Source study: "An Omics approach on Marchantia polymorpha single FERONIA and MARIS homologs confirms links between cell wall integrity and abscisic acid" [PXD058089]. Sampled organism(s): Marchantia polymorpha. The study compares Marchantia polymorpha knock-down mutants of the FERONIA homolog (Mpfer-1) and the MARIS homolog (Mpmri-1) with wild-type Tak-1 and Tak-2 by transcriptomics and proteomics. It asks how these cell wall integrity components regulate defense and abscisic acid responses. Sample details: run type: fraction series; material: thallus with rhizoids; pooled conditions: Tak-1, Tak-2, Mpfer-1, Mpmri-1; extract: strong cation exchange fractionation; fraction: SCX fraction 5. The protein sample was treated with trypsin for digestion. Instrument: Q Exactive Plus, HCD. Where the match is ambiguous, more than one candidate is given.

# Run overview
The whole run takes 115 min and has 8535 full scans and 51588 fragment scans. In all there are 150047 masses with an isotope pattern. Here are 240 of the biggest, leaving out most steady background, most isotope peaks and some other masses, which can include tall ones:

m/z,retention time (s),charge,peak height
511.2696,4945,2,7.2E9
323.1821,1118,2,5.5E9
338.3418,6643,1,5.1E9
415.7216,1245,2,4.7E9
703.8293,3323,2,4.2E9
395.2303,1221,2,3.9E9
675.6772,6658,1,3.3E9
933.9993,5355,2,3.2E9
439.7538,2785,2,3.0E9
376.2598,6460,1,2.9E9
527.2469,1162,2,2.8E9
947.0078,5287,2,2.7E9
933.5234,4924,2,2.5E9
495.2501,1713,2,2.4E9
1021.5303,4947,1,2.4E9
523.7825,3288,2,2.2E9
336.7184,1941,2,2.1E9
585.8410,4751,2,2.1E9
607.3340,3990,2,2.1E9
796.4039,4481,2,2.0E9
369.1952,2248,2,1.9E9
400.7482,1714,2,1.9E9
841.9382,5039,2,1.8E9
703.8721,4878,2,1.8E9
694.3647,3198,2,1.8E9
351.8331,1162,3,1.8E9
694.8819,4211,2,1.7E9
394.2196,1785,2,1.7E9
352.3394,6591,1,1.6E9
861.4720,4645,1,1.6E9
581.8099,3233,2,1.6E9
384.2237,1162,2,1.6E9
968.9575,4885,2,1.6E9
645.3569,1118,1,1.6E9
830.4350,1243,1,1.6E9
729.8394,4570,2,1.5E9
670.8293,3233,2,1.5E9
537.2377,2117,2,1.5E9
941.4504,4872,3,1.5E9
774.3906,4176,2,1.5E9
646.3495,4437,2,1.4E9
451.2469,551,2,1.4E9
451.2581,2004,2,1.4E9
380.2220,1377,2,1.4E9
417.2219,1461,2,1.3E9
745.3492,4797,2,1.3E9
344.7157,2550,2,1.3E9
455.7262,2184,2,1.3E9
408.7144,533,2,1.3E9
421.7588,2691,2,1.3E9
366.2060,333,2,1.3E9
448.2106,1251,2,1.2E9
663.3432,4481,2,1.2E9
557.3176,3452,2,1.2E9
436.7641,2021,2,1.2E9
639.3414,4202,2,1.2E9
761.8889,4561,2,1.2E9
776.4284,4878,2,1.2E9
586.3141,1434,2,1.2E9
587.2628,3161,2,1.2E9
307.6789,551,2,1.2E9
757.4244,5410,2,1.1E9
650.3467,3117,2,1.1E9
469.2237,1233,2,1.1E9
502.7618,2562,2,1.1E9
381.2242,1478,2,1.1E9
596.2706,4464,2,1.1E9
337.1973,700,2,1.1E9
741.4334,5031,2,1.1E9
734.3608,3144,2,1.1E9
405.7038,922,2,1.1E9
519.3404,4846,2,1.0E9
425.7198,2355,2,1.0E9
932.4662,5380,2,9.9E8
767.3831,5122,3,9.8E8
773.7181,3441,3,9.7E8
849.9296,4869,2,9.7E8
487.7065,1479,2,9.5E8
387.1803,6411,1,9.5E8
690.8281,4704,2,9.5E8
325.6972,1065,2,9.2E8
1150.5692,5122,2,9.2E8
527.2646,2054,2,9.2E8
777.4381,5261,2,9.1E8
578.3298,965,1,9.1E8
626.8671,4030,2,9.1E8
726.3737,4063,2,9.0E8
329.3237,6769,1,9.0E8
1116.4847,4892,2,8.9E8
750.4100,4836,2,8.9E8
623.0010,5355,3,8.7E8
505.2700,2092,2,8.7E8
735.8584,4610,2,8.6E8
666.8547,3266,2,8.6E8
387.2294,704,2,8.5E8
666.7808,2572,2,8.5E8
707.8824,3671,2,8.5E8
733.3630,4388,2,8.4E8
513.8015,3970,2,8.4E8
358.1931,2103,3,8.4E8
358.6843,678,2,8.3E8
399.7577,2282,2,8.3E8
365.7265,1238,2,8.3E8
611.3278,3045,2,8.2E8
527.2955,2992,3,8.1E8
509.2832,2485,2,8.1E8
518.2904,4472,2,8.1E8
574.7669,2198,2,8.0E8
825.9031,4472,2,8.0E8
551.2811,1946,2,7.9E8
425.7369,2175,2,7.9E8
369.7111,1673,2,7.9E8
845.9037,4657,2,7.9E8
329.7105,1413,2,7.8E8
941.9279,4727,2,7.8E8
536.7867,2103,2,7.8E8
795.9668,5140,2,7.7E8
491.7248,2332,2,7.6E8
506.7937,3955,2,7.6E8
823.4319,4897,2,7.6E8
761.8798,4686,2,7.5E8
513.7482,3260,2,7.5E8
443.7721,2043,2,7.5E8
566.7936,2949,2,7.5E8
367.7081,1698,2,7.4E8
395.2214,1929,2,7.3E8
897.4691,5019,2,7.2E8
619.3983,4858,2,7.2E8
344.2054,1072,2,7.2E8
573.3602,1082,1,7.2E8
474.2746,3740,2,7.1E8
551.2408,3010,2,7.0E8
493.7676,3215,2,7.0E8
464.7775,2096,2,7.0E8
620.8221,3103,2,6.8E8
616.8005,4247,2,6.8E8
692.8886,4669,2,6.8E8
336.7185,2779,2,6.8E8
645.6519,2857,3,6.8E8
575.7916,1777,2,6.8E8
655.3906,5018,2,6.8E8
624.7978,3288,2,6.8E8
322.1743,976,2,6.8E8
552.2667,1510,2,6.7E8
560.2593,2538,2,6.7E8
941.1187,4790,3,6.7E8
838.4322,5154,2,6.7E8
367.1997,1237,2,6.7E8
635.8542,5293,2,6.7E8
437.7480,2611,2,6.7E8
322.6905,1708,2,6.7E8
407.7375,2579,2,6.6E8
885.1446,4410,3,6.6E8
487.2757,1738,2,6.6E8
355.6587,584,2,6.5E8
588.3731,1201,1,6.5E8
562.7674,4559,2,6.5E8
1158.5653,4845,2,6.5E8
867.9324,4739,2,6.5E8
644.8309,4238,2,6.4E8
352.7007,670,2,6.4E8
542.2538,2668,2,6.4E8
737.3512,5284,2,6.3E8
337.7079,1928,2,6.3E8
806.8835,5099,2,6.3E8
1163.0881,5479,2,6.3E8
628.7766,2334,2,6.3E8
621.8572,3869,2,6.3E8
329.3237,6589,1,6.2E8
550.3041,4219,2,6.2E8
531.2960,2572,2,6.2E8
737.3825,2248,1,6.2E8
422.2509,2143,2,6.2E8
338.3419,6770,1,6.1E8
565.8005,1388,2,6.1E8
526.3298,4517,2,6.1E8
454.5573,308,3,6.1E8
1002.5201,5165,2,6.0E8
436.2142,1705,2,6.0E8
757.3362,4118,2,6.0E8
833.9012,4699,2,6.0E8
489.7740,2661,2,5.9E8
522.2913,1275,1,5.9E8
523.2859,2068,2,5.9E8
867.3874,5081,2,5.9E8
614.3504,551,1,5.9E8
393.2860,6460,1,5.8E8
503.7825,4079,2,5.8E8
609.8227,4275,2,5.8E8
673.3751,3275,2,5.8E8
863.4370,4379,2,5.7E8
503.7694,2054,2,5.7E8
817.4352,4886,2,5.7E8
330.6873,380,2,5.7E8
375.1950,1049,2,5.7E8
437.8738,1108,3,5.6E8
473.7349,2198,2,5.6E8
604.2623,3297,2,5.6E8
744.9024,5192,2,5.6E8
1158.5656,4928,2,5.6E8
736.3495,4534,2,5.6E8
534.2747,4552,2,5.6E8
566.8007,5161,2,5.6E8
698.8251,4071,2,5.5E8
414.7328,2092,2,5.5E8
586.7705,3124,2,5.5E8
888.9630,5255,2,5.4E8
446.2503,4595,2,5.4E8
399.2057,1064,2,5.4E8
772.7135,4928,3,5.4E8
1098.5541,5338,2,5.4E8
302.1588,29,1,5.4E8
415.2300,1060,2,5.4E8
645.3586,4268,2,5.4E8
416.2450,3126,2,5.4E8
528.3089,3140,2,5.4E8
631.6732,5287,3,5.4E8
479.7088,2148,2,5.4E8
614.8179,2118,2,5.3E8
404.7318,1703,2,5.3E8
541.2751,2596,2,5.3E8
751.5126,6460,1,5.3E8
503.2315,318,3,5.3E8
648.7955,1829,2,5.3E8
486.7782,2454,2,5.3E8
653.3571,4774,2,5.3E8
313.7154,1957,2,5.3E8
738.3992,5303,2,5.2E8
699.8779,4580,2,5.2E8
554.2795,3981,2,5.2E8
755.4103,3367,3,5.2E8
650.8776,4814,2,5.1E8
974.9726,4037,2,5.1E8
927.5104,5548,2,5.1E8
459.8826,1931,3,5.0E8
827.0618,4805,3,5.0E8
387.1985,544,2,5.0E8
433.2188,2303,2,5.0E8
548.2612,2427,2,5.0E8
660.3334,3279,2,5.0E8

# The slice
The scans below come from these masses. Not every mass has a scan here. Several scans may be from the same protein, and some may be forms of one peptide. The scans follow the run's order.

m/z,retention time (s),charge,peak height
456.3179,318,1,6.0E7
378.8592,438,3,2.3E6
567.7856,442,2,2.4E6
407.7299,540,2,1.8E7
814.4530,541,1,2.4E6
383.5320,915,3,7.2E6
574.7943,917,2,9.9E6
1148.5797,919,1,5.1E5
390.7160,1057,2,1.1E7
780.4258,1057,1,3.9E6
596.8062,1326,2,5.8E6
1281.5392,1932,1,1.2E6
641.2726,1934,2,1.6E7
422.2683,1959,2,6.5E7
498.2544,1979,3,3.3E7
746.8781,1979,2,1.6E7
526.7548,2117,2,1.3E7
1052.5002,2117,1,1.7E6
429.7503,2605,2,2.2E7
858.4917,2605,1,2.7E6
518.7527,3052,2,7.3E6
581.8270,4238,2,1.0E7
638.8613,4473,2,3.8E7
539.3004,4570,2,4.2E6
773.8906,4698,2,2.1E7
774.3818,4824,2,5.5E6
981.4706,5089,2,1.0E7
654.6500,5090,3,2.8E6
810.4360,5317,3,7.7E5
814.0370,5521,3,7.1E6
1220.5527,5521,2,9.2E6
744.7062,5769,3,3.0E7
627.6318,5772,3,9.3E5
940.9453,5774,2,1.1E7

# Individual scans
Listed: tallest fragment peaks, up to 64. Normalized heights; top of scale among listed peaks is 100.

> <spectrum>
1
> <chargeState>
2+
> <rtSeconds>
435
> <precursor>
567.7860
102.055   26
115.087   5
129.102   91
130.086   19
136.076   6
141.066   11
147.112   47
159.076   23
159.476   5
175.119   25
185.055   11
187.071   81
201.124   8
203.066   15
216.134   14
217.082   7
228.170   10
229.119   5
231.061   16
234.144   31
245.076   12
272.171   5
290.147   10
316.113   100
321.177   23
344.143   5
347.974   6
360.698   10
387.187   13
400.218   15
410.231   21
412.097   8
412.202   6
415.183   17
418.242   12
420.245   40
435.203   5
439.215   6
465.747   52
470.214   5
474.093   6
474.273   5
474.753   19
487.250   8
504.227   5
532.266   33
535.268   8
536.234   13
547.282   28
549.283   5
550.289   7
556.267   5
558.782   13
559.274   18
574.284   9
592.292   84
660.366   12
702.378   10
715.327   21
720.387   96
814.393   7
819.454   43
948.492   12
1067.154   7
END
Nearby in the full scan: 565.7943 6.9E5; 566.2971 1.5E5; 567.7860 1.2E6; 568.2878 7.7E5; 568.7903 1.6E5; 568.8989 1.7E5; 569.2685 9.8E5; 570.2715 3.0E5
Hits:
1) ADEVKGDVSSK | near certain
From: Uncharacterized protein (AXG93_684s1410, A0A176W8C0)
Peak labels:
ion	m/z
imm(E)	102.055
y1-H2O	129.102
y1-NH3	130.086
y1	147.112
a2	159.076
b2	187.071
internal EV-CO	201.124
y2-H2O	216.134
internal DE-CO	217.082
internal VK	228.170
internal EV	229.119
y2	234.144
internal DE	245.076
b3	316.113
y3	321.177
internal DEV	344.143
y7++	360.698
a4	387.187
internal VKGD	400.218
y8++	410.231
b4	415.183
y4	420.245
y9-H2O++	465.747
y9++	474.753
y10++	532.266
y5	535.268
precursor-H2O++	558.782
precursor-NH3++	559.274
y6-H2O	574.284
y6	592.292
y7-H2O	702.378
b7	715.327
y7	720.387
b8	814.393
y8	819.454
y9	948.492

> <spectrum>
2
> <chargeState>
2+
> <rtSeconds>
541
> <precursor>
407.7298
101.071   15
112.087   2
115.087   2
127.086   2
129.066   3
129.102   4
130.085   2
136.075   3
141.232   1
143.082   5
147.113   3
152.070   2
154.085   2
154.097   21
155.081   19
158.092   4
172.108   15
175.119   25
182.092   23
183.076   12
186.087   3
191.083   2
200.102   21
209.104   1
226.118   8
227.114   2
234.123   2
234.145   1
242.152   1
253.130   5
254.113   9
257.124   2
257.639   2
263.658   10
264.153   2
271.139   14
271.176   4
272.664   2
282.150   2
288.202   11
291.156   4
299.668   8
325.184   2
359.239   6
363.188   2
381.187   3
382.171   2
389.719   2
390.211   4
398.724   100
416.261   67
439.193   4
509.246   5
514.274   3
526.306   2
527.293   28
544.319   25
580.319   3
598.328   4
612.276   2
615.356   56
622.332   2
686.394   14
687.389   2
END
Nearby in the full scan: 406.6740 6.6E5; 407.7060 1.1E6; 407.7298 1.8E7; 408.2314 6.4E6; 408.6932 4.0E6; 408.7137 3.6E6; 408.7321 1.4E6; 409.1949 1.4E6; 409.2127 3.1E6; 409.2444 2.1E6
Hits:
1) QAAQGALR | near certain
From: Secretory carrier-associated membrane protein (MARPO_0055s0011, A0A2R6WV43)
Peak labels:
ion	m/z
a1	101.071
imm(R-NH3)	112.087
internal AA-CO	115.087
internal GA	129.066
internal AA	143.082
y1-NH3	158.092
a2	172.108
y1	175.119
b2-H2O	182.092
b2-NH3	183.076
internal QG	186.087
b2	200.102
internal GAL	242.152
b3-H2O	253.130
b3-NH3	254.113
internal AQG	257.124
y5-NH3++	264.153
b3	271.139
y2-NH3	271.176
y5++	272.664
y2	288.202
y6-NH3++	299.668
y3	359.239
b4-H2O	381.187
b4-NH3	382.171
precursor-H2O++	398.724
y4	416.261
b5-NH3	439.193
b6-H2O	509.246
y5-NH3	527.293
y5	544.319
y6-NH3	598.328
y6	615.356
b7-H2O	622.332
y7	686.394

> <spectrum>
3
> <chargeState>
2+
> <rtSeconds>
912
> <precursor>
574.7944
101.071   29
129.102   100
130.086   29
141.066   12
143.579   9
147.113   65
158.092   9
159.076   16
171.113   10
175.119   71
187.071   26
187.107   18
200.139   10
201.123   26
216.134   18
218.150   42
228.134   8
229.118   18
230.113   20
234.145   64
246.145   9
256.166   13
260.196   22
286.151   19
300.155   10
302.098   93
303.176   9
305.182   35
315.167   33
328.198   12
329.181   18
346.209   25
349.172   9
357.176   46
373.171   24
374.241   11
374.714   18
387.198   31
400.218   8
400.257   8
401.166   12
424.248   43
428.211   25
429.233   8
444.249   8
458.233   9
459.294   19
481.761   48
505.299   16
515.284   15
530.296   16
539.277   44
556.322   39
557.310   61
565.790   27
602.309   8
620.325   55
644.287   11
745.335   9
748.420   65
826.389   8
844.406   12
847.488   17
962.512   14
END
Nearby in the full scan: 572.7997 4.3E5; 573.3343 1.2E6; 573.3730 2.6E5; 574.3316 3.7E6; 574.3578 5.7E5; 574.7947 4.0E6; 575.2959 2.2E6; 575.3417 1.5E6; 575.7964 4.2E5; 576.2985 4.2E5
Hits:
1) ADDVKDTVASK | near certain
From: Uncharacterized protein (AXG93_684s1410, A0A176W8C0)
Peak labels:
ion	m/z
y1-H2O	129.102
y1-NH3	130.086
y1	147.113
a2	159.076
internal VA	171.113
b2	187.071
internal TV	201.123
y2-H2O	216.134
y2	234.145
b3	302.098
y3	305.182
b7++	373.171
y7++	374.714
b4	401.166
y8++	424.248
internal VKDT	444.249
y9++	481.761
y5	505.299
y10++	539.277
precursor-H2O++	565.790
y6-H2O	602.309
y6	620.325
b6	644.287
b7	745.335
y7	748.420
b8-H2O	826.389
b8	844.406
y8	847.488
y9	962.512

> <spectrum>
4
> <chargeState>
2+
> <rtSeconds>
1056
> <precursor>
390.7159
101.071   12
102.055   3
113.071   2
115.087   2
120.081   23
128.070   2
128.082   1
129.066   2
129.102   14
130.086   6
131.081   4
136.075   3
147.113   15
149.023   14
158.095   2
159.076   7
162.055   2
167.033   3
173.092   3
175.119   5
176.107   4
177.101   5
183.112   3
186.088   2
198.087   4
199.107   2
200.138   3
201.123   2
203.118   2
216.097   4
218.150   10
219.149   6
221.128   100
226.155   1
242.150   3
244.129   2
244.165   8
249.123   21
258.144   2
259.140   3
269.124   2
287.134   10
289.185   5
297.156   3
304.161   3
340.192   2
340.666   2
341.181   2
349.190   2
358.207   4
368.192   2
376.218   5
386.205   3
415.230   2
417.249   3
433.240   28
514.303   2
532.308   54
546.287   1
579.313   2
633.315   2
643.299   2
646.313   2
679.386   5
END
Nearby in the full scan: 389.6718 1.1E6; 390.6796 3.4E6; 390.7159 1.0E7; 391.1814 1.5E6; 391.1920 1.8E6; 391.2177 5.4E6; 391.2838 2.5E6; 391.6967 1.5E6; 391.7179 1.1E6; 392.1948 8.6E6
Hits:
1) TFVGSAAK | near certain
From: Uncharacterized protein (AXG93_684s1410, A0A176W8C0)
Peak labels:
ion	m/z
imm(F)	120.081
y1-H2O	129.102
y1-NH3	130.086
internal SA-CO	131.081
y1	147.113
internal SA	159.076
internal GSA-H2O	198.087
y2-H2O	200.138
y2-NH3	201.123
internal GSA	216.097
y2	218.150
a2	221.128
internal VGS	244.129
b2	249.123
y6-NH3++	258.144
internal GSAA	287.134
y3	289.185
y7++	340.192
y4-H2O	358.207
y4	376.218
y5-H2O	415.230
y5	433.240
y6-H2O	514.303
y6	532.308

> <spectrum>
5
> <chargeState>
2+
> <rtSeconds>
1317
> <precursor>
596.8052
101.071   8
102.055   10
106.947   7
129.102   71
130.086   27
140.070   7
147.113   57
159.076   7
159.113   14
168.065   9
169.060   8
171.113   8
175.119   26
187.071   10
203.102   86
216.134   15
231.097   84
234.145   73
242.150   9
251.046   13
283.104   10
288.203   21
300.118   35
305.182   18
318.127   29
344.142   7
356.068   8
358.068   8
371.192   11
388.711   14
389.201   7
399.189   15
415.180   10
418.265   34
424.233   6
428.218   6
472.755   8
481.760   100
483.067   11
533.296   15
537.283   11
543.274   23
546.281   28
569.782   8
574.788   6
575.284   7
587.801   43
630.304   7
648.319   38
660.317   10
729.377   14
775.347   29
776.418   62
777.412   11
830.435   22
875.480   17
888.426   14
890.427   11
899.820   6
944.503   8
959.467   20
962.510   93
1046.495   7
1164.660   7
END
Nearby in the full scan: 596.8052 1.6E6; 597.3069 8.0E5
Hits:
1) TESVKDDLASK | near certain
From: Uncharacterized protein (AXG93_684s1410, A0A176W8C0)
Peak labels:
ion	m/z
imm(E)	102.055
y1-H2O	129.102
y1-NH3	130.086
y1	147.113
internal AS	159.076
a2	203.102
y2-H2O	216.134
b2	231.097
y2	234.145
b3-H2O	300.118
y3	305.182
b3	318.127
internal DDL	344.142
y7++	388.711
b4-H2O	399.189
internal DDLA	415.180
y4	418.265
y9-H2O++	472.755
y9++	481.760
y5	533.296
y10-H2O++	537.283
y10++	546.281
precursor-H2O++	587.801
y6-H2O	630.304
y6	648.319
b6	660.317
b7	775.347
y7	776.418
y8	875.480
b8	888.426
y9-H2O	944.503
b9	959.467
y9	962.510
b10	1046.495

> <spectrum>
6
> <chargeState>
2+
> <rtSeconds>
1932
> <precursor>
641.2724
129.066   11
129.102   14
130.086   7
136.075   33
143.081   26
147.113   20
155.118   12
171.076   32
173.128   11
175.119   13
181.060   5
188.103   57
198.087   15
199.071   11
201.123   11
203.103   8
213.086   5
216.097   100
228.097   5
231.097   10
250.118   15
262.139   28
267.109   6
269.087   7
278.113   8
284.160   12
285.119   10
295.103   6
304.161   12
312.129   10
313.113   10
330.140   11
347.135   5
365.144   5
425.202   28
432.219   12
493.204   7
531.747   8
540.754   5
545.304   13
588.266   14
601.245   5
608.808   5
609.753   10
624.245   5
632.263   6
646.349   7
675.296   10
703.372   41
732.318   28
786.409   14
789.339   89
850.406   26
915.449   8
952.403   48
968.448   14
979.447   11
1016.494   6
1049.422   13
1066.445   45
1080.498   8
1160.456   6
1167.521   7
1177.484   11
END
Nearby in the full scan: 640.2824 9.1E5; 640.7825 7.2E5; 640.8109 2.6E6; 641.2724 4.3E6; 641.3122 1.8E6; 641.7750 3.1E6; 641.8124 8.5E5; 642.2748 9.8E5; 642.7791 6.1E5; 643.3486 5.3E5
Hits:
1) NTNYGGSYYDK | near certain
From: Secretory carrier-associated membrane protein (MARPO_0055s0011, A0A2R6WV43)
Peak labels:
ion	m/z
y1-H2O	129.102
y1-NH3	130.086
imm(Y)	136.075
y1	147.113
a2	188.103
b2-H2O	198.087
b2-NH3	199.071
b2	216.097
internal NY-CO	250.118
y2	262.139
internal NY	278.113
b3-H2O	312.129
b3-NH3	313.113
b3	330.140
internal YGGS	365.144
y3	425.202
b4	493.204
y4	588.266
precursor-H2O++	632.263
y5	675.296
y6	732.318
y7	789.339
y8	952.403
y9-NH3	1049.422
y9	1066.445

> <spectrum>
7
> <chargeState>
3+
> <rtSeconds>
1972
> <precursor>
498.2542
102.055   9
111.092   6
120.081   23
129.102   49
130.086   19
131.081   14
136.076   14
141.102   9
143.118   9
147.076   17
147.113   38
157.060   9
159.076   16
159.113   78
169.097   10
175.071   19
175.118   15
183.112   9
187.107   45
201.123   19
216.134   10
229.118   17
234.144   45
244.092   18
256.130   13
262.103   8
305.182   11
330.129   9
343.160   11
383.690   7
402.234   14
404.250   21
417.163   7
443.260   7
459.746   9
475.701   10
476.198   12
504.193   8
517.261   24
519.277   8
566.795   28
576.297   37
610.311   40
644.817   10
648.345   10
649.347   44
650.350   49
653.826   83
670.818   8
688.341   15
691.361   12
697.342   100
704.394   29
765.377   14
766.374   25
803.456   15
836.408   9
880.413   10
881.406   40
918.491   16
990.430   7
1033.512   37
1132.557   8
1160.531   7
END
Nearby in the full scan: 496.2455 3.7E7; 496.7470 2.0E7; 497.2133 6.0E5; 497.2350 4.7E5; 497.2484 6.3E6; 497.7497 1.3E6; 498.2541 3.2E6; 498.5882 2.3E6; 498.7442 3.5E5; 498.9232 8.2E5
Hits:
1) VSSSVDDVKGDVASK | near certain
From: Uncharacterized protein (AXG93_684s1410, A0A176W8C0)
Peak labels:
ion	m/z
y1-H2O	129.102
y1-NH3	130.086
internal AS-CO	131.081
internal SS-CO	147.076
y1	147.113
internal SS-H2O	157.060
internal AS	159.076
a2	159.113
b2-H2O	169.097
internal SS	175.071
b2	187.107
y2-H2O	216.134
y2	234.144
internal SSS-H2O	244.092
b3-H2O	256.130
internal SSS	262.103
y3	305.182
internal VDD	330.129
b4-H2O	343.160
y8++	402.234
y4	404.250
internal SVDD	417.163
y9++	459.746
y10++	517.261
y5	519.277
y11++	566.795
y6	576.297
y12++	610.311
y13-H2O++	644.817
y13++	653.826
y14-H2O++	688.341
y14++	697.342
y7	704.394
y8	803.456
y9	918.491
y10	1033.512

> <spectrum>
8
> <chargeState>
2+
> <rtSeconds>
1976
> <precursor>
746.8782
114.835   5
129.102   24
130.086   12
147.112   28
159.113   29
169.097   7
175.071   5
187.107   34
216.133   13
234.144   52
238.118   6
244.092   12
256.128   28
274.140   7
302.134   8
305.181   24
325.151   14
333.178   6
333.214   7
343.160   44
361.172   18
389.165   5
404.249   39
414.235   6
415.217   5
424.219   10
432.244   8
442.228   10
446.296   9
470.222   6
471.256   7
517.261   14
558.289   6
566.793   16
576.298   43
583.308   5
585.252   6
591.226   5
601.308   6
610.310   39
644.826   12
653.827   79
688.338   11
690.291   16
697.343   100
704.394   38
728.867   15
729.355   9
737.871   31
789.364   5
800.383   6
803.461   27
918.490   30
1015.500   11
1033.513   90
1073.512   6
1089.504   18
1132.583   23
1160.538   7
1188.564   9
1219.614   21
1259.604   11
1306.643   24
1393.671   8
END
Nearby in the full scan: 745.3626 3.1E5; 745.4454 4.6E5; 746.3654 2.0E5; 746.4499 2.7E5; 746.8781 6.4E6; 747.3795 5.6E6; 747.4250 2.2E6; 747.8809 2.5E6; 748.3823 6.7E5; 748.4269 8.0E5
Same neutral mass as scan 7, in a different charge state and at about the same time. Recurring here: scan 7's y8, y9, y10, y10++, y11++, y12++, y13++ and y14++.
Hits:
1) VSSSVDDVKGDVASK | near certain
From: Uncharacterized protein (AXG93_684s1410, A0A176W8C0)
Peak labels:
ion	m/z
y1-H2O	129.102
y1-NH3	130.086
y1	147.112
a2	159.113
b2-H2O	169.097
internal SS	175.071
b2	187.107
y2-H2O	216.133
y2	234.144
b3-H2O	256.128
b3	274.140
internal SVD	302.134
y3	305.181
a4	333.178
b4-H2O	343.160
b4	361.172
internal SSVD	389.165
y4	404.249
b5-H2O	442.228
y10++	517.261
y6-H2O	558.289
y11++	566.793
y6	576.298
y12-H2O++	601.308
y12++	610.310
y13-H2O++	644.826
y13++	653.827
y14-H2O++	688.338
b7	690.291
y14++	697.343
y7	704.394
precursor-H2O++	737.871
b8	789.364
y8	803.461
y9	918.490
y10-H2O	1015.500
y10	1033.513
b11	1089.504
y11	1132.583
b12	1188.564
y12	1219.614
b13	1259.604
y13	1306.643
y14	1393.671

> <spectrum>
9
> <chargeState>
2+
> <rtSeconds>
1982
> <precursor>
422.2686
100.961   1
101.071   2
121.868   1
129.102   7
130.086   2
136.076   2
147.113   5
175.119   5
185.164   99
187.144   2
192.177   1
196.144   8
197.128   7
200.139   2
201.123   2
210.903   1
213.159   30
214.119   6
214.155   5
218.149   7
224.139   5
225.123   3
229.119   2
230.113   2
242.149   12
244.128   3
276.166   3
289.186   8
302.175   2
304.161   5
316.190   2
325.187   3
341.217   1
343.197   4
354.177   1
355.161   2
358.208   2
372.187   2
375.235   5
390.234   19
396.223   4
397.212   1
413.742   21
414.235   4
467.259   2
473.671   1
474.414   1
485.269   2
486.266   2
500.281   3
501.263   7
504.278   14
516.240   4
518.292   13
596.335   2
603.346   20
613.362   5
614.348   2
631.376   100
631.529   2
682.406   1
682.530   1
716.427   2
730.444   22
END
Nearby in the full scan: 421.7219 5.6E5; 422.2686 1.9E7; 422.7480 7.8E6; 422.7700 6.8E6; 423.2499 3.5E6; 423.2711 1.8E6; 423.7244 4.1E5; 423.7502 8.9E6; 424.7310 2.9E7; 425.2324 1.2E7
Hits:
1) LVLQTAAK | near certain
From: 60S ribosomal protein L34 (AXG93_1593s1540, A0A176WNY9)
Peak labels:
ion	m/z
imm(Q)	101.071
y1-H2O	129.102
y1-NH3	130.086
y1	147.113
a2	185.164
y2-H2O	200.139
y2-NH3	201.123
b2	213.159
internal LQ-CO	214.155
y2	218.149
internal QT	230.113
internal LQ	242.149
internal TAA	244.128
y3	289.186
y6++	316.190
internal LQT-H2O	325.187
internal VLQ	341.217
internal LQT	343.197
internal QTAA	372.187
y4	390.234
internal LQTA	414.235
y5-H2O	500.281
y5-NH3	501.263
y5	518.292
y6-H2O	613.362
y6-NH3	614.348
y6	631.376
y7	730.444

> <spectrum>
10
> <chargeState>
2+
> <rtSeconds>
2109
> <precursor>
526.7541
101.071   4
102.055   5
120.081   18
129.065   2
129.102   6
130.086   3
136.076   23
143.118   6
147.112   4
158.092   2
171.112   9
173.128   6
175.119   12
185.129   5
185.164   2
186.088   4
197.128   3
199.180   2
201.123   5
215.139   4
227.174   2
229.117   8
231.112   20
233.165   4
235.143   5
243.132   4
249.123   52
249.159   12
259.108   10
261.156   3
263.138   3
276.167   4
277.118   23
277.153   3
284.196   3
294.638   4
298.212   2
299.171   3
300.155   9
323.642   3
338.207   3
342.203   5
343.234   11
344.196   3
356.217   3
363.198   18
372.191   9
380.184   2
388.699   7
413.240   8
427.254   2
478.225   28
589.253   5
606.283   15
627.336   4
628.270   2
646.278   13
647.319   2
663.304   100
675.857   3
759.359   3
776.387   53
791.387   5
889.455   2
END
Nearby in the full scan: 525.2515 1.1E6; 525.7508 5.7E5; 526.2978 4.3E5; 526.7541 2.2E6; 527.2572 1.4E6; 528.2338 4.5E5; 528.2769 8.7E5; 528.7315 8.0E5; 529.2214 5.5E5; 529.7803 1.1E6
Hits:
1) EFLGQDSTR | near certain
From: Uncharacterized protein (AXG93_684s1410, A0A176W8C0)
Peak labels:
ion	m/z
imm(Q)	101.071
a1	102.055
imm(F)	120.081
internal LG-CO	143.118
y1-NH3	158.092
internal LG	171.112
y1	175.119
internal GQ	186.088
a2	249.123
b2-H2O	259.108
y2	276.167
b2	277.118
y5-H2O++	294.638
internal LGQ	299.171
y6-NH3++	323.642
y3	363.198
b3-H2O	372.191
y7-NH3++	380.184
y7++	388.699
y4	478.225
y5-NH3	589.253
y5	606.283
y6-NH3	646.278
y6	663.304
y7-NH3	759.359
y7	776.387

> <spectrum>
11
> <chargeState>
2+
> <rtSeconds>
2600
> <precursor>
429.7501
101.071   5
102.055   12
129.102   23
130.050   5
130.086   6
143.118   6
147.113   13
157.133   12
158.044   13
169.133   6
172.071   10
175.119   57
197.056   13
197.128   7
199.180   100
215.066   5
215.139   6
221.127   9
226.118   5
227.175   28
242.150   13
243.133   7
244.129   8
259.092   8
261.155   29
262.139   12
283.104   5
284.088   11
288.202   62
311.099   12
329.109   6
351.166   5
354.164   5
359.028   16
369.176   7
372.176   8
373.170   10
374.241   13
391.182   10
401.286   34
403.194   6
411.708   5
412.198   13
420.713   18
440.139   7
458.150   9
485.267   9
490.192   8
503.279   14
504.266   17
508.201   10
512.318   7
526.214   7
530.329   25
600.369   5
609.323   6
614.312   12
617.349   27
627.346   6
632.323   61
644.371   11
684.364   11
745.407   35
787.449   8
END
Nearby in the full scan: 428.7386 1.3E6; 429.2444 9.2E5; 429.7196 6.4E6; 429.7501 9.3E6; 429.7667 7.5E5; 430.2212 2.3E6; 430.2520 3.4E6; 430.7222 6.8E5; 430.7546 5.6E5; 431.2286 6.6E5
Hits:
1) AGILIEDK | very likely
From: Secretory carrier-associated membrane protein (MARPO_0055s0011, A0A2R6WV43)
Peak labels:
ion	m/z
a2	101.071
imm(E)	102.055
y1-H2O	129.102
y1-NH3	130.086
y1	147.113
b3	242.150
y2-H2O	244.129
y2	262.139
y3-H2O	373.170
y3	391.182
y4	504.266
y5	617.349
y7	787.449
Probably mixed in: LLEELNK (2+), giving b2 227.175, y2 261.155, y3 374.241, y4 503.279, y5 632.323, y6 745.407

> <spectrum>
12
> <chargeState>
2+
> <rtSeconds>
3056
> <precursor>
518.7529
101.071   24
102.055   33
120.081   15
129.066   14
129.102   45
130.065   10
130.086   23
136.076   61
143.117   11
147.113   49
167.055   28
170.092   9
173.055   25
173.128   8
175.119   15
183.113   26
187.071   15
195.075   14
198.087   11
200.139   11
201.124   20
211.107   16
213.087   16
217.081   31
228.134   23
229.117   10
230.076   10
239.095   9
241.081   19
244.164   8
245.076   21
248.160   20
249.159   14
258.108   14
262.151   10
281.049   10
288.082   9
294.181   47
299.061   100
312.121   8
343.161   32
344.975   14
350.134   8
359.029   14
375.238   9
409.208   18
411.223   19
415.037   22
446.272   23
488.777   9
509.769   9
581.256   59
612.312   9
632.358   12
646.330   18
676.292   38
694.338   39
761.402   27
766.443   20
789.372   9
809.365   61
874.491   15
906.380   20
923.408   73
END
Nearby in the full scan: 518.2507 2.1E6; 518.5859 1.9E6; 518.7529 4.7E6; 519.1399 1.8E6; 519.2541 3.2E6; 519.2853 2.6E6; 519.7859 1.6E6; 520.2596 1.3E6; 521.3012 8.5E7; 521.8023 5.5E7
Hits:
1) INDLGDDFK | near certain
From: Uncharacterized protein (AXG93_684s1410, A0A176W8C0)
Peak labels:
ion	m/z
imm(F)	120.081
y1-H2O	129.102
y1-NH3	130.086
y1	147.113
a2	200.139
b2-NH3	211.107
b2	228.134
internal GDD	288.082
y2	294.181
b3	343.161
y3	409.208
y5	581.256
y6	694.338
y7	809.365
y8-NH3	906.380
y8	923.408

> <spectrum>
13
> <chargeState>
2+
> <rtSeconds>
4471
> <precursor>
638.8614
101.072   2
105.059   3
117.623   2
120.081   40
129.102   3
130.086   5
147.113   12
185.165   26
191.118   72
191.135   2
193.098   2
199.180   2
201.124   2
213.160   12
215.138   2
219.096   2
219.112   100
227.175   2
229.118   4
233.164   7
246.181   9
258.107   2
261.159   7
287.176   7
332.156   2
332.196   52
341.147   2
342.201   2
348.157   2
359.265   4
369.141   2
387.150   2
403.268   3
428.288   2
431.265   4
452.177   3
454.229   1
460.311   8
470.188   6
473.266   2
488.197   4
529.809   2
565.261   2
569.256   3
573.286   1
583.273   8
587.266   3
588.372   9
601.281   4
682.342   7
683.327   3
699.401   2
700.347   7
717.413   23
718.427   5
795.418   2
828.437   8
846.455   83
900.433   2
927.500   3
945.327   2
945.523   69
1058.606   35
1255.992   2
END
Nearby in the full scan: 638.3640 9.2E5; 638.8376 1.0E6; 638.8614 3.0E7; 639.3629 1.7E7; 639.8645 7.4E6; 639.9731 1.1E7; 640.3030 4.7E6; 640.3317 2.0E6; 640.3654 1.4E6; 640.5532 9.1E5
Hits:
1) AFLVEEQTIVK | near certain
From: 60S ribosomal protein L34 (AXG93_1593s1540, A0A176WNY9)
Peak labels:
ion	m/z
imm(Q)	101.072
imm(F)	120.081
y1-H2O	129.102
y1-NH3	130.086
y1	147.113
internal LV-CO	185.165
a2	191.118
internal VE-CO	201.124
internal LV	213.160
internal TI	215.138
b2	219.112
internal VE	229.118
internal FL-CO	233.164
y2	246.181
internal EQ	258.107
internal FL	261.159
b3	332.196
internal LVE	342.201
y3	359.265
internal EEQ-H2O	369.141
internal EEQ	387.150
a4	403.268
b4	431.265
y4	460.311
y8++	473.266
internal EEQT	488.197
y9++	529.809
y5	588.372
y6-H2O	699.401
y6	717.413
y7	846.455
y8	945.523
y9	1058.606

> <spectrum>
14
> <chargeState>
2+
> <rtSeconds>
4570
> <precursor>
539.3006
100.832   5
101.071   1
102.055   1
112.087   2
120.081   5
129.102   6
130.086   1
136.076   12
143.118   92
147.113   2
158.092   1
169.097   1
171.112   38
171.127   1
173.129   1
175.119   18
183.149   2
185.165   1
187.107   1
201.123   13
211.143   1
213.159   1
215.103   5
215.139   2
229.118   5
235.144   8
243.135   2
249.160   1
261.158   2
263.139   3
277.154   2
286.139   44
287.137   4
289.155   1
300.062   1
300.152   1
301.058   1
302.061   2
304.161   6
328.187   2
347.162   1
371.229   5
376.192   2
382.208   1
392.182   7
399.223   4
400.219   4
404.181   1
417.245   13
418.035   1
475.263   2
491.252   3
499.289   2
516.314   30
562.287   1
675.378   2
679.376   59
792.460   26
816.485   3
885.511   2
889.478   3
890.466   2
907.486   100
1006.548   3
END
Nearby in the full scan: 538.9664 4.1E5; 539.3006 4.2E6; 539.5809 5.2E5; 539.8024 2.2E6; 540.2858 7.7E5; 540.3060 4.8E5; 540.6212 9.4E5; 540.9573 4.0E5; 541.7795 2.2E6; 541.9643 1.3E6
Hits:
1) AVDLYVLER | near certain
From: non-specific serine/threonine protein kinase (AXG93_2587s1030, A0A176WQI4)
Peak labels:
ion	m/z
imm(E)	102.055
imm(R-NH3)	112.087
imm(Y)	136.076
a2	143.118
y1-NH3	158.092
b2	171.112
y1	175.119
internal VL-CO	185.165
internal VD-CO	187.107
internal DL-CO	201.123
internal VL	213.159
internal VD	215.103
internal LE-CO	215.139
internal DL	229.118
internal YV-CO	235.144
internal LE	243.135
internal LY-CO	249.160
internal YV	263.139
internal LY	277.154
b3	286.139
y2-NH3	287.137
y2	304.161
internal VDL	328.187
a4	371.229
internal DLY	392.182
b4	399.223
y3-NH3	400.219
y3	417.245
internal VDLY	491.252
y4-NH3	499.289
y4	516.314
b5	562.287
y5	679.376
y6	792.460
y7-H2O	889.478
y7-NH3	890.466
y7	907.486
y8	1006.548

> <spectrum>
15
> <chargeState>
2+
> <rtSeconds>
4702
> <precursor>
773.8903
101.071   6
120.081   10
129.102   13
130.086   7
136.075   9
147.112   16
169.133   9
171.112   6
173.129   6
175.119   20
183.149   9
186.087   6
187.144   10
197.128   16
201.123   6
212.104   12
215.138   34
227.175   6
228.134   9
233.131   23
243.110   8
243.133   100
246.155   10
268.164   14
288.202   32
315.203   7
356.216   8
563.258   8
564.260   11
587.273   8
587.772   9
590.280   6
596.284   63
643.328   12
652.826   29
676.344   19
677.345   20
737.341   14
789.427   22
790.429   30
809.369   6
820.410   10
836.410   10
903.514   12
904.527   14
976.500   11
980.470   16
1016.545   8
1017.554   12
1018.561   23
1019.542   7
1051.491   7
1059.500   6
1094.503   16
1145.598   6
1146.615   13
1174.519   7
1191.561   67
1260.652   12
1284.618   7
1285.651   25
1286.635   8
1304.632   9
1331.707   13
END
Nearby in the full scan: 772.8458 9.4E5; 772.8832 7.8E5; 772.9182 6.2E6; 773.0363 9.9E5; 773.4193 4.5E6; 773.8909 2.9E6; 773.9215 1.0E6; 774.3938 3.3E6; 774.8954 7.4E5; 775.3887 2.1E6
Hits:
1) IELPNGSVFQDAEK | near certain
From: Uncharacterized protein (AXG93_684s1410, A0A176W8C0)
Peak labels:
ion	m/z
imm(Q)	101.071
imm(F)	120.081
y1-H2O	129.102
y1-NH3	130.086
y1	147.112
internal PN	212.104
a2	215.138
b2	243.133
b3	356.216
y11-H2O++	587.273
y11-NH3++	587.772
y5	590.280
y11++	596.284
y12++	652.826
y6	737.341
y7	836.410
y9	980.470
y10	1094.503
y11-NH3	1174.519
y11	1191.561
y12-H2O	1286.635
y12	1304.632

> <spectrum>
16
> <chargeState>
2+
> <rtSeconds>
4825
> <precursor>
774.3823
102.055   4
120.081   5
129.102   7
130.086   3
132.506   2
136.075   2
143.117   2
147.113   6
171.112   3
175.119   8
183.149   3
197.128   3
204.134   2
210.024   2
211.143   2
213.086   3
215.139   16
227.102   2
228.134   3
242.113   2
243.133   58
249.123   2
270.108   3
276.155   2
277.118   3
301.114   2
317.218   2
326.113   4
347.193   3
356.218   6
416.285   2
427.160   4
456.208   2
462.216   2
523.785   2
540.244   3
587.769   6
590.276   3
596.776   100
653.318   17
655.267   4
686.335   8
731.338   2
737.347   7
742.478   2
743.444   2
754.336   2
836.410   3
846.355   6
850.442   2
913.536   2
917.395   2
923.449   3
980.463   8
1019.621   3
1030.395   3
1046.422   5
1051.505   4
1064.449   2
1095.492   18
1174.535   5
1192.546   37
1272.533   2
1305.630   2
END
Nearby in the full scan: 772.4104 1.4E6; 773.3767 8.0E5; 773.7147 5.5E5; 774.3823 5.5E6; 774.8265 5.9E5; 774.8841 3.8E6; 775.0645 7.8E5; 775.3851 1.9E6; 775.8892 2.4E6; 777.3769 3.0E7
Compared with scan 15, this peptide measures about 0.98 Da heavier. Shared peaks include scan 15's b2, b3, y1, y5, y6, y7 and y9. Moved by the same mass, divided by the ion's charge: that scan's y10 to 1095.492, y11 to 1192.546, y11++ to 596.776, y12 to 1305.630, y12++ to 653.318.
Hits:
1) IELPN[Deamidated]GSVFQDAEK | near certain
From: Uncharacterized protein (AXG93_684s1410, A0A176W8C0)
Peak labels:
ion	m/z
imm(E)	102.055
imm(F)	120.081
y1-H2O	129.102
y1-NH3	130.086
y1	147.113
internal LP-CO	183.149
internal LP	211.143
internal PN[Deamidated]	213.086
a2	215.139
b2	243.133
internal PN[Deamidated]G	270.108
y2	276.155
y3	347.193
b3	356.218
internal PN[Deamidated]GSV	456.208
y4	462.216
y11-H2O++	587.769
y5	590.276
y11++	596.776
y12++	653.318
y6	737.347
y7	836.410
y8	923.449
y9	980.463
y10	1095.492
y11-H2O	1174.535
y11	1192.546
y12	1305.630

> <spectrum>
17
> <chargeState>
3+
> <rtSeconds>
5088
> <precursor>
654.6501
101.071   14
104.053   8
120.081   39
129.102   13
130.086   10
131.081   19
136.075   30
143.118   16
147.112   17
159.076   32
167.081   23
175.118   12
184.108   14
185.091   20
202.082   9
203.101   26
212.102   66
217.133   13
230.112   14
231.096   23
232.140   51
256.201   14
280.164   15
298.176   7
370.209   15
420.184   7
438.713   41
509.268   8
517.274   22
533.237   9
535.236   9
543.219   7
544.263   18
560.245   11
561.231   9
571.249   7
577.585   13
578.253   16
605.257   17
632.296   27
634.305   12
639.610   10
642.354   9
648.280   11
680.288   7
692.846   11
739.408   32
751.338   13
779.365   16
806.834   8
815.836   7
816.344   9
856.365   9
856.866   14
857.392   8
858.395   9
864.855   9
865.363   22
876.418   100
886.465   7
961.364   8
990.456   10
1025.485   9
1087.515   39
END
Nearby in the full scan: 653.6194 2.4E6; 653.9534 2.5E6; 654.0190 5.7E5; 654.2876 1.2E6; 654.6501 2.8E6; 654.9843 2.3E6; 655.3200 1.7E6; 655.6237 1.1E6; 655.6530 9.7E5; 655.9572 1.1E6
Hits:
1) SAASNFPSLPNPFDGNAQK | near certain
From: Uncharacterized protein (AXG93_684s1410, A0A176W8C0)
Peak labels:
ion	m/z
imm(Q)	101.071
imm(F)	120.081
y1-H2O	129.102
y1-NH3	130.086
a2	131.081
y1	147.112
b2	159.076
internal PS-H2O	167.081
internal PS	185.091
internal SN	202.082
b3-H2O	212.102
b3	230.112
internal PSL-H2O	280.164
internal PSL	298.176
internal ASNF	420.184
y8++	438.713
internal PSLPN	509.268
y5	517.274
y10++	544.263
b6-H2O	560.245
b6-NH3	561.231
internal PNPFD	571.249
b6	578.253
y6	632.296
y13++	692.846
y7	779.365
b9-NH3	858.395
y8	876.418
y9	990.456
y10	1087.515

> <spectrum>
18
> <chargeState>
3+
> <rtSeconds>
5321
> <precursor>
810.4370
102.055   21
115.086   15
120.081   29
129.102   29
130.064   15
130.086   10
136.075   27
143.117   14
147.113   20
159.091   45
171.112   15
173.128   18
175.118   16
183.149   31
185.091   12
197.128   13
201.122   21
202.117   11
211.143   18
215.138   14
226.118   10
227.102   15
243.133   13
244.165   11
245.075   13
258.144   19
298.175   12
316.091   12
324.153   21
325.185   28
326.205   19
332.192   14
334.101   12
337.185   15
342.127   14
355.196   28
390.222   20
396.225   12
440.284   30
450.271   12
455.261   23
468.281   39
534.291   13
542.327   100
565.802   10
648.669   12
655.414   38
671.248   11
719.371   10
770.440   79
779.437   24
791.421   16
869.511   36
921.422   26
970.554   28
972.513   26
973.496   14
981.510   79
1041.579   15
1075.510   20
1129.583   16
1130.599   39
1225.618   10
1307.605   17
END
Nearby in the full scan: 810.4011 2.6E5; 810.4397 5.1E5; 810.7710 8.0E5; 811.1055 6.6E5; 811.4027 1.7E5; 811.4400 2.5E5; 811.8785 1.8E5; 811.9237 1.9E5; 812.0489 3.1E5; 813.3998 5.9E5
Hits:
1) GLSPLPPEPLNASDATVDIPLGGAK | near certain
From: Secretory carrier-associated membrane protein (MARPO_0055s0011, A0A2R6WV43)
Peak labels:
ion	m/z
imm(E)	102.055
y1-H2O	129.102
y1-NH3	130.086
a2	143.117
y1	147.113
b2	171.112
internal PL-CO	183.149
internal SP	185.091
y2-NH3	201.122
internal PL	211.143
internal PE	227.102
b3	258.144
internal LSP	298.175
internal PPE	324.153
internal PLN	325.185
y4	332.192
b4-H2O	337.185
b4	355.196
internal PLNA	396.225
a5	440.284
b5-H2O	450.271
b5	468.281
internal PLPPE	534.291
y6	542.327
y7	655.414
y8	770.440
b8	791.421
y9	869.511
y10	970.554
y20-H2O++	972.513
y20++	981.510
y11	1041.579

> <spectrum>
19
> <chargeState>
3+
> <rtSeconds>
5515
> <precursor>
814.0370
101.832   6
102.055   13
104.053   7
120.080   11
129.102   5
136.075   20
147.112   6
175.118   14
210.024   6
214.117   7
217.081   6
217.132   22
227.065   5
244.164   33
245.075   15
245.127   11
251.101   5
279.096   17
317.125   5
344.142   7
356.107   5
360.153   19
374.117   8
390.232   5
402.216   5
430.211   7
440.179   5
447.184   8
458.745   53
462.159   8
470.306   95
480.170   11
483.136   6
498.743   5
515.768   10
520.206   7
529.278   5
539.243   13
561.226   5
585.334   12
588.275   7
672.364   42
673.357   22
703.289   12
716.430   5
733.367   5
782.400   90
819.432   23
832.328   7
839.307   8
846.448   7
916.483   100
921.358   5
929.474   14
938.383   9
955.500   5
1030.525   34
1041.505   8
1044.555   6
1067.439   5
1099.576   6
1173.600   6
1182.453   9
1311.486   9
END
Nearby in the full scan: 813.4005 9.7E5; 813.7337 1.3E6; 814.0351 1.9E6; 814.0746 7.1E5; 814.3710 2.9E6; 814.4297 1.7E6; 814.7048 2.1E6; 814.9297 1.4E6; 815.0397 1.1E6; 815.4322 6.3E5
Hits:
1) YDSNPFDVEDEVNPFSDPVVR | near certain
From: Secretory carrier-associated membrane protein (MARPO_0055s0011, A0A2R6WV43)
Peak labels:
ion	m/z
imm(E)	102.055
imm(F)	120.080
imm(Y)	136.075
y1	175.118
internal VN	214.117
internal ED-CO	217.081
internal PF-CO	217.132
internal ED-H2O	227.065
internal ED	245.075
internal PF	245.127
a2	251.101
b2	279.096
internal DVE	344.142
internal EDE-H2O	356.107
internal PFD	360.153
internal EDE	374.117
internal PFSD	447.184
y8++	458.745
b4-H2O	462.159
y4	470.306
b4	480.170
y9++	515.768
y5	585.334
y6	672.364
internal PFDVED	703.289
y7	819.432
y8	916.483
b8-NH3	921.358
b8	938.383
y9	1030.525
b10	1182.453
b11	1311.486

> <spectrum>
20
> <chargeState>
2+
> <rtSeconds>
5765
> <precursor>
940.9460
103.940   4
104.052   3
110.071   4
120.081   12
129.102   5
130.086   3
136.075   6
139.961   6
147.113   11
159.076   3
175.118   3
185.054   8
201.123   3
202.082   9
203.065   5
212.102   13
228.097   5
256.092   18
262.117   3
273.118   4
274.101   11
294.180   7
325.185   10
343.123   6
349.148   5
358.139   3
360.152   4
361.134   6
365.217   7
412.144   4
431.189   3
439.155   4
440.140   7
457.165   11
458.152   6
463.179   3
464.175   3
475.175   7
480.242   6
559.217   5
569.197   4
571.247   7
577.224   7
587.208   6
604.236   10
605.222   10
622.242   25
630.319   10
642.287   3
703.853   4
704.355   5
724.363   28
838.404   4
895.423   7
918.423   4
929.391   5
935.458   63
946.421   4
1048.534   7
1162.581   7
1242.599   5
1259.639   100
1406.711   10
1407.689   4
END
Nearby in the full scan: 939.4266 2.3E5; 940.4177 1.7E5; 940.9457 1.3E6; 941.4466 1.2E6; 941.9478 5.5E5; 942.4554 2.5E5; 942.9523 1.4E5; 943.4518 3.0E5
Hits:
1) DSASNFPNLPNPFDAFK | near certain
From: Uncharacterized protein (AXG93_684s1410, A0A176W8C0)
Peak labels:
ion	m/z
imm(F)	120.081
y1-H2O	129.102
y1-NH3	130.086
y1	147.113
internal SA	159.076
b2-H2O	185.054
internal SN	202.082
b2	203.065
internal PN	212.102
b3-H2O	256.092
internal NF	262.117
internal ASN	273.118
b3	274.101
y2	294.180
internal PNL	325.185
b4-H2O	343.123
internal SNF	349.148
internal PFD	360.152
b4	361.134
y3	365.217
internal PFDA	431.189
b5-H2O	457.165
b5-NH3	458.152
b5	475.175
y4	480.242
internal PNPFD	571.247
b6-H2O	604.236
b6-NH3	605.222
b6	622.242
y11++	630.319
internal PNPFDA	642.287
y12++	703.853
y12++ isotope	704.355
y6	724.363
y7	838.404
y8-NH3	918.423
b9-NH3	929.391
y8	935.458
b9	946.421
y9	1048.534
y10	1162.581
y11-NH3	1242.599
y11	1259.639
y12	1406.711

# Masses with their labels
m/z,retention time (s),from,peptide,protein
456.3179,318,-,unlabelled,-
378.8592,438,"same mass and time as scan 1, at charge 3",ADEVKGDVSSK,Uncharacterized protein (A0A176W8C0)
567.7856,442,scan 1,ADEVKGDVSSK,Uncharacterized protein (A0A176W8C0)
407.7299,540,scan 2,QAAQGALR,Secretory carrier-associated membrane protein (A0A2R6WV43)
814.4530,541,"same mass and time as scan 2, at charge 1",QAAQGALR,Secretory carrier-associated membrane protein (A0A2R6WV43)
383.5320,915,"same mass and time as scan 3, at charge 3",ADDVKDTVASK,Uncharacterized protein (A0A176W8C0)
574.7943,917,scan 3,ADDVKDTVASK,Uncharacterized protein (A0A176W8C0)
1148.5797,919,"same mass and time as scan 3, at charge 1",ADDVKDTVASK,Uncharacterized protein (A0A176W8C0)
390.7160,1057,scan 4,TFVGSAAK,Uncharacterized protein (A0A176W8C0)
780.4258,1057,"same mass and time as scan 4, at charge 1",TFVGSAAK,Uncharacterized protein (A0A176W8C0)
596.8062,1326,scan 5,TESVKDDLASK,Uncharacterized protein (A0A176W8C0)
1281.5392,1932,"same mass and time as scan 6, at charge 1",NTNYGGSYYDK,Secretory carrier-associated membrane protein (A0A2R6WV43)
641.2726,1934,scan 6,NTNYGGSYYDK,Secretory carrier-associated membrane protein (A0A2R6WV43)
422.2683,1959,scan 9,LVLQTAAK,60S ribosomal protein L34 (A0A176WNY9)
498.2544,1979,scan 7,VSSSVDDVKGDVASK,Uncharacterized protein (A0A176W8C0)
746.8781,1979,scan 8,VSSSVDDVKGDVASK,Uncharacterized protein (A0A176W8C0)
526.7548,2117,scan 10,EFLGQDSTR,Uncharacterized protein (A0A176W8C0)
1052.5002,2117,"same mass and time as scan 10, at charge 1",EFLGQDSTR,Uncharacterized protein (A0A176W8C0)
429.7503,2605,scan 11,AGILIEDK,Secretory carrier-associated membrane protein (A0A2R6WV43)
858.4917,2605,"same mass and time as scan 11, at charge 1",AGILIEDK,Secretory carrier-associated membrane protein (A0A2R6WV43)
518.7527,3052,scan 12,INDLGDDFK,Uncharacterized protein (A0A176W8C0)
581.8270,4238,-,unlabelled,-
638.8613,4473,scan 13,AFLVEEQTIVK,60S ribosomal protein L34 (A0A176WNY9)
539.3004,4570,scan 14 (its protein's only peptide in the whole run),AVDLYVLER,non-specific serine/threonine protein kinase (A0A176WQI4) (rests on one peptide)
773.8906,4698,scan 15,IELPNGSVFQDAEK,Uncharacterized protein (A0A176W8C0)
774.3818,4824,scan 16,IELPN[Deamidated]GSVFQDAEK,Uncharacterized protein (A0A176W8C0)
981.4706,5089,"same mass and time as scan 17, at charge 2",SAASNFPSLPNPFDGNAQK,Uncharacterized protein (A0A176W8C0)
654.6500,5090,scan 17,SAASNFPSLPNPFDGNAQK,Uncharacterized protein (A0A176W8C0)
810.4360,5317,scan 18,GLSPLPPEPLNASDATVDIPLGGAK,Secretory carrier-associated membrane protein (A0A2R6WV43)
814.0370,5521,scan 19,YDSNPFDVEDEVNPFSDPVVR,Secretory carrier-associated membrane protein (A0A2R6WV43)
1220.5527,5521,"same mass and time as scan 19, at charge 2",YDSNPFDVEDEVNPFSDPVVR,Secretory carrier-associated membrane protein (A0A2R6WV43)
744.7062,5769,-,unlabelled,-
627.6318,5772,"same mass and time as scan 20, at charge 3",DSASNFPNLPNPFDAFK,Uncharacterized protein (A0A176W8C0)
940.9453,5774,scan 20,DSASNFPNLPNPFDAFK,Uncharacterized protein (A0A176W8C0)

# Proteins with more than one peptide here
- Scans 1, 3, 4, 5, 7, 8, 10, 12, 15, 16, 17 and 20: 10 peptides of Uncharacterized protein (AXG93_684s1410, A0A176W8C0). These scans cover residues 119-132, 216-224, 232-240, 293-303, 346-360, 408-418, 454-472, 492-502 and 520-544 of its 581 residues.
- Scans 2, 6, 11, 18 and 19: 5 peptides of Secretory carrier-associated membrane protein (MARPO_0055s0011, A0A2R6WV43). These scans cover residues 5-25, 32-42, 54-78, 111-118 and 303-310 of its 313 residues.
- Scans 9 and 13: 2 peptides of 60S ribosomal protein L34 (AXG93_1593s1540, A0A176WNY9). These scans cover residues 73-80 and 137-147 of its 165 residues.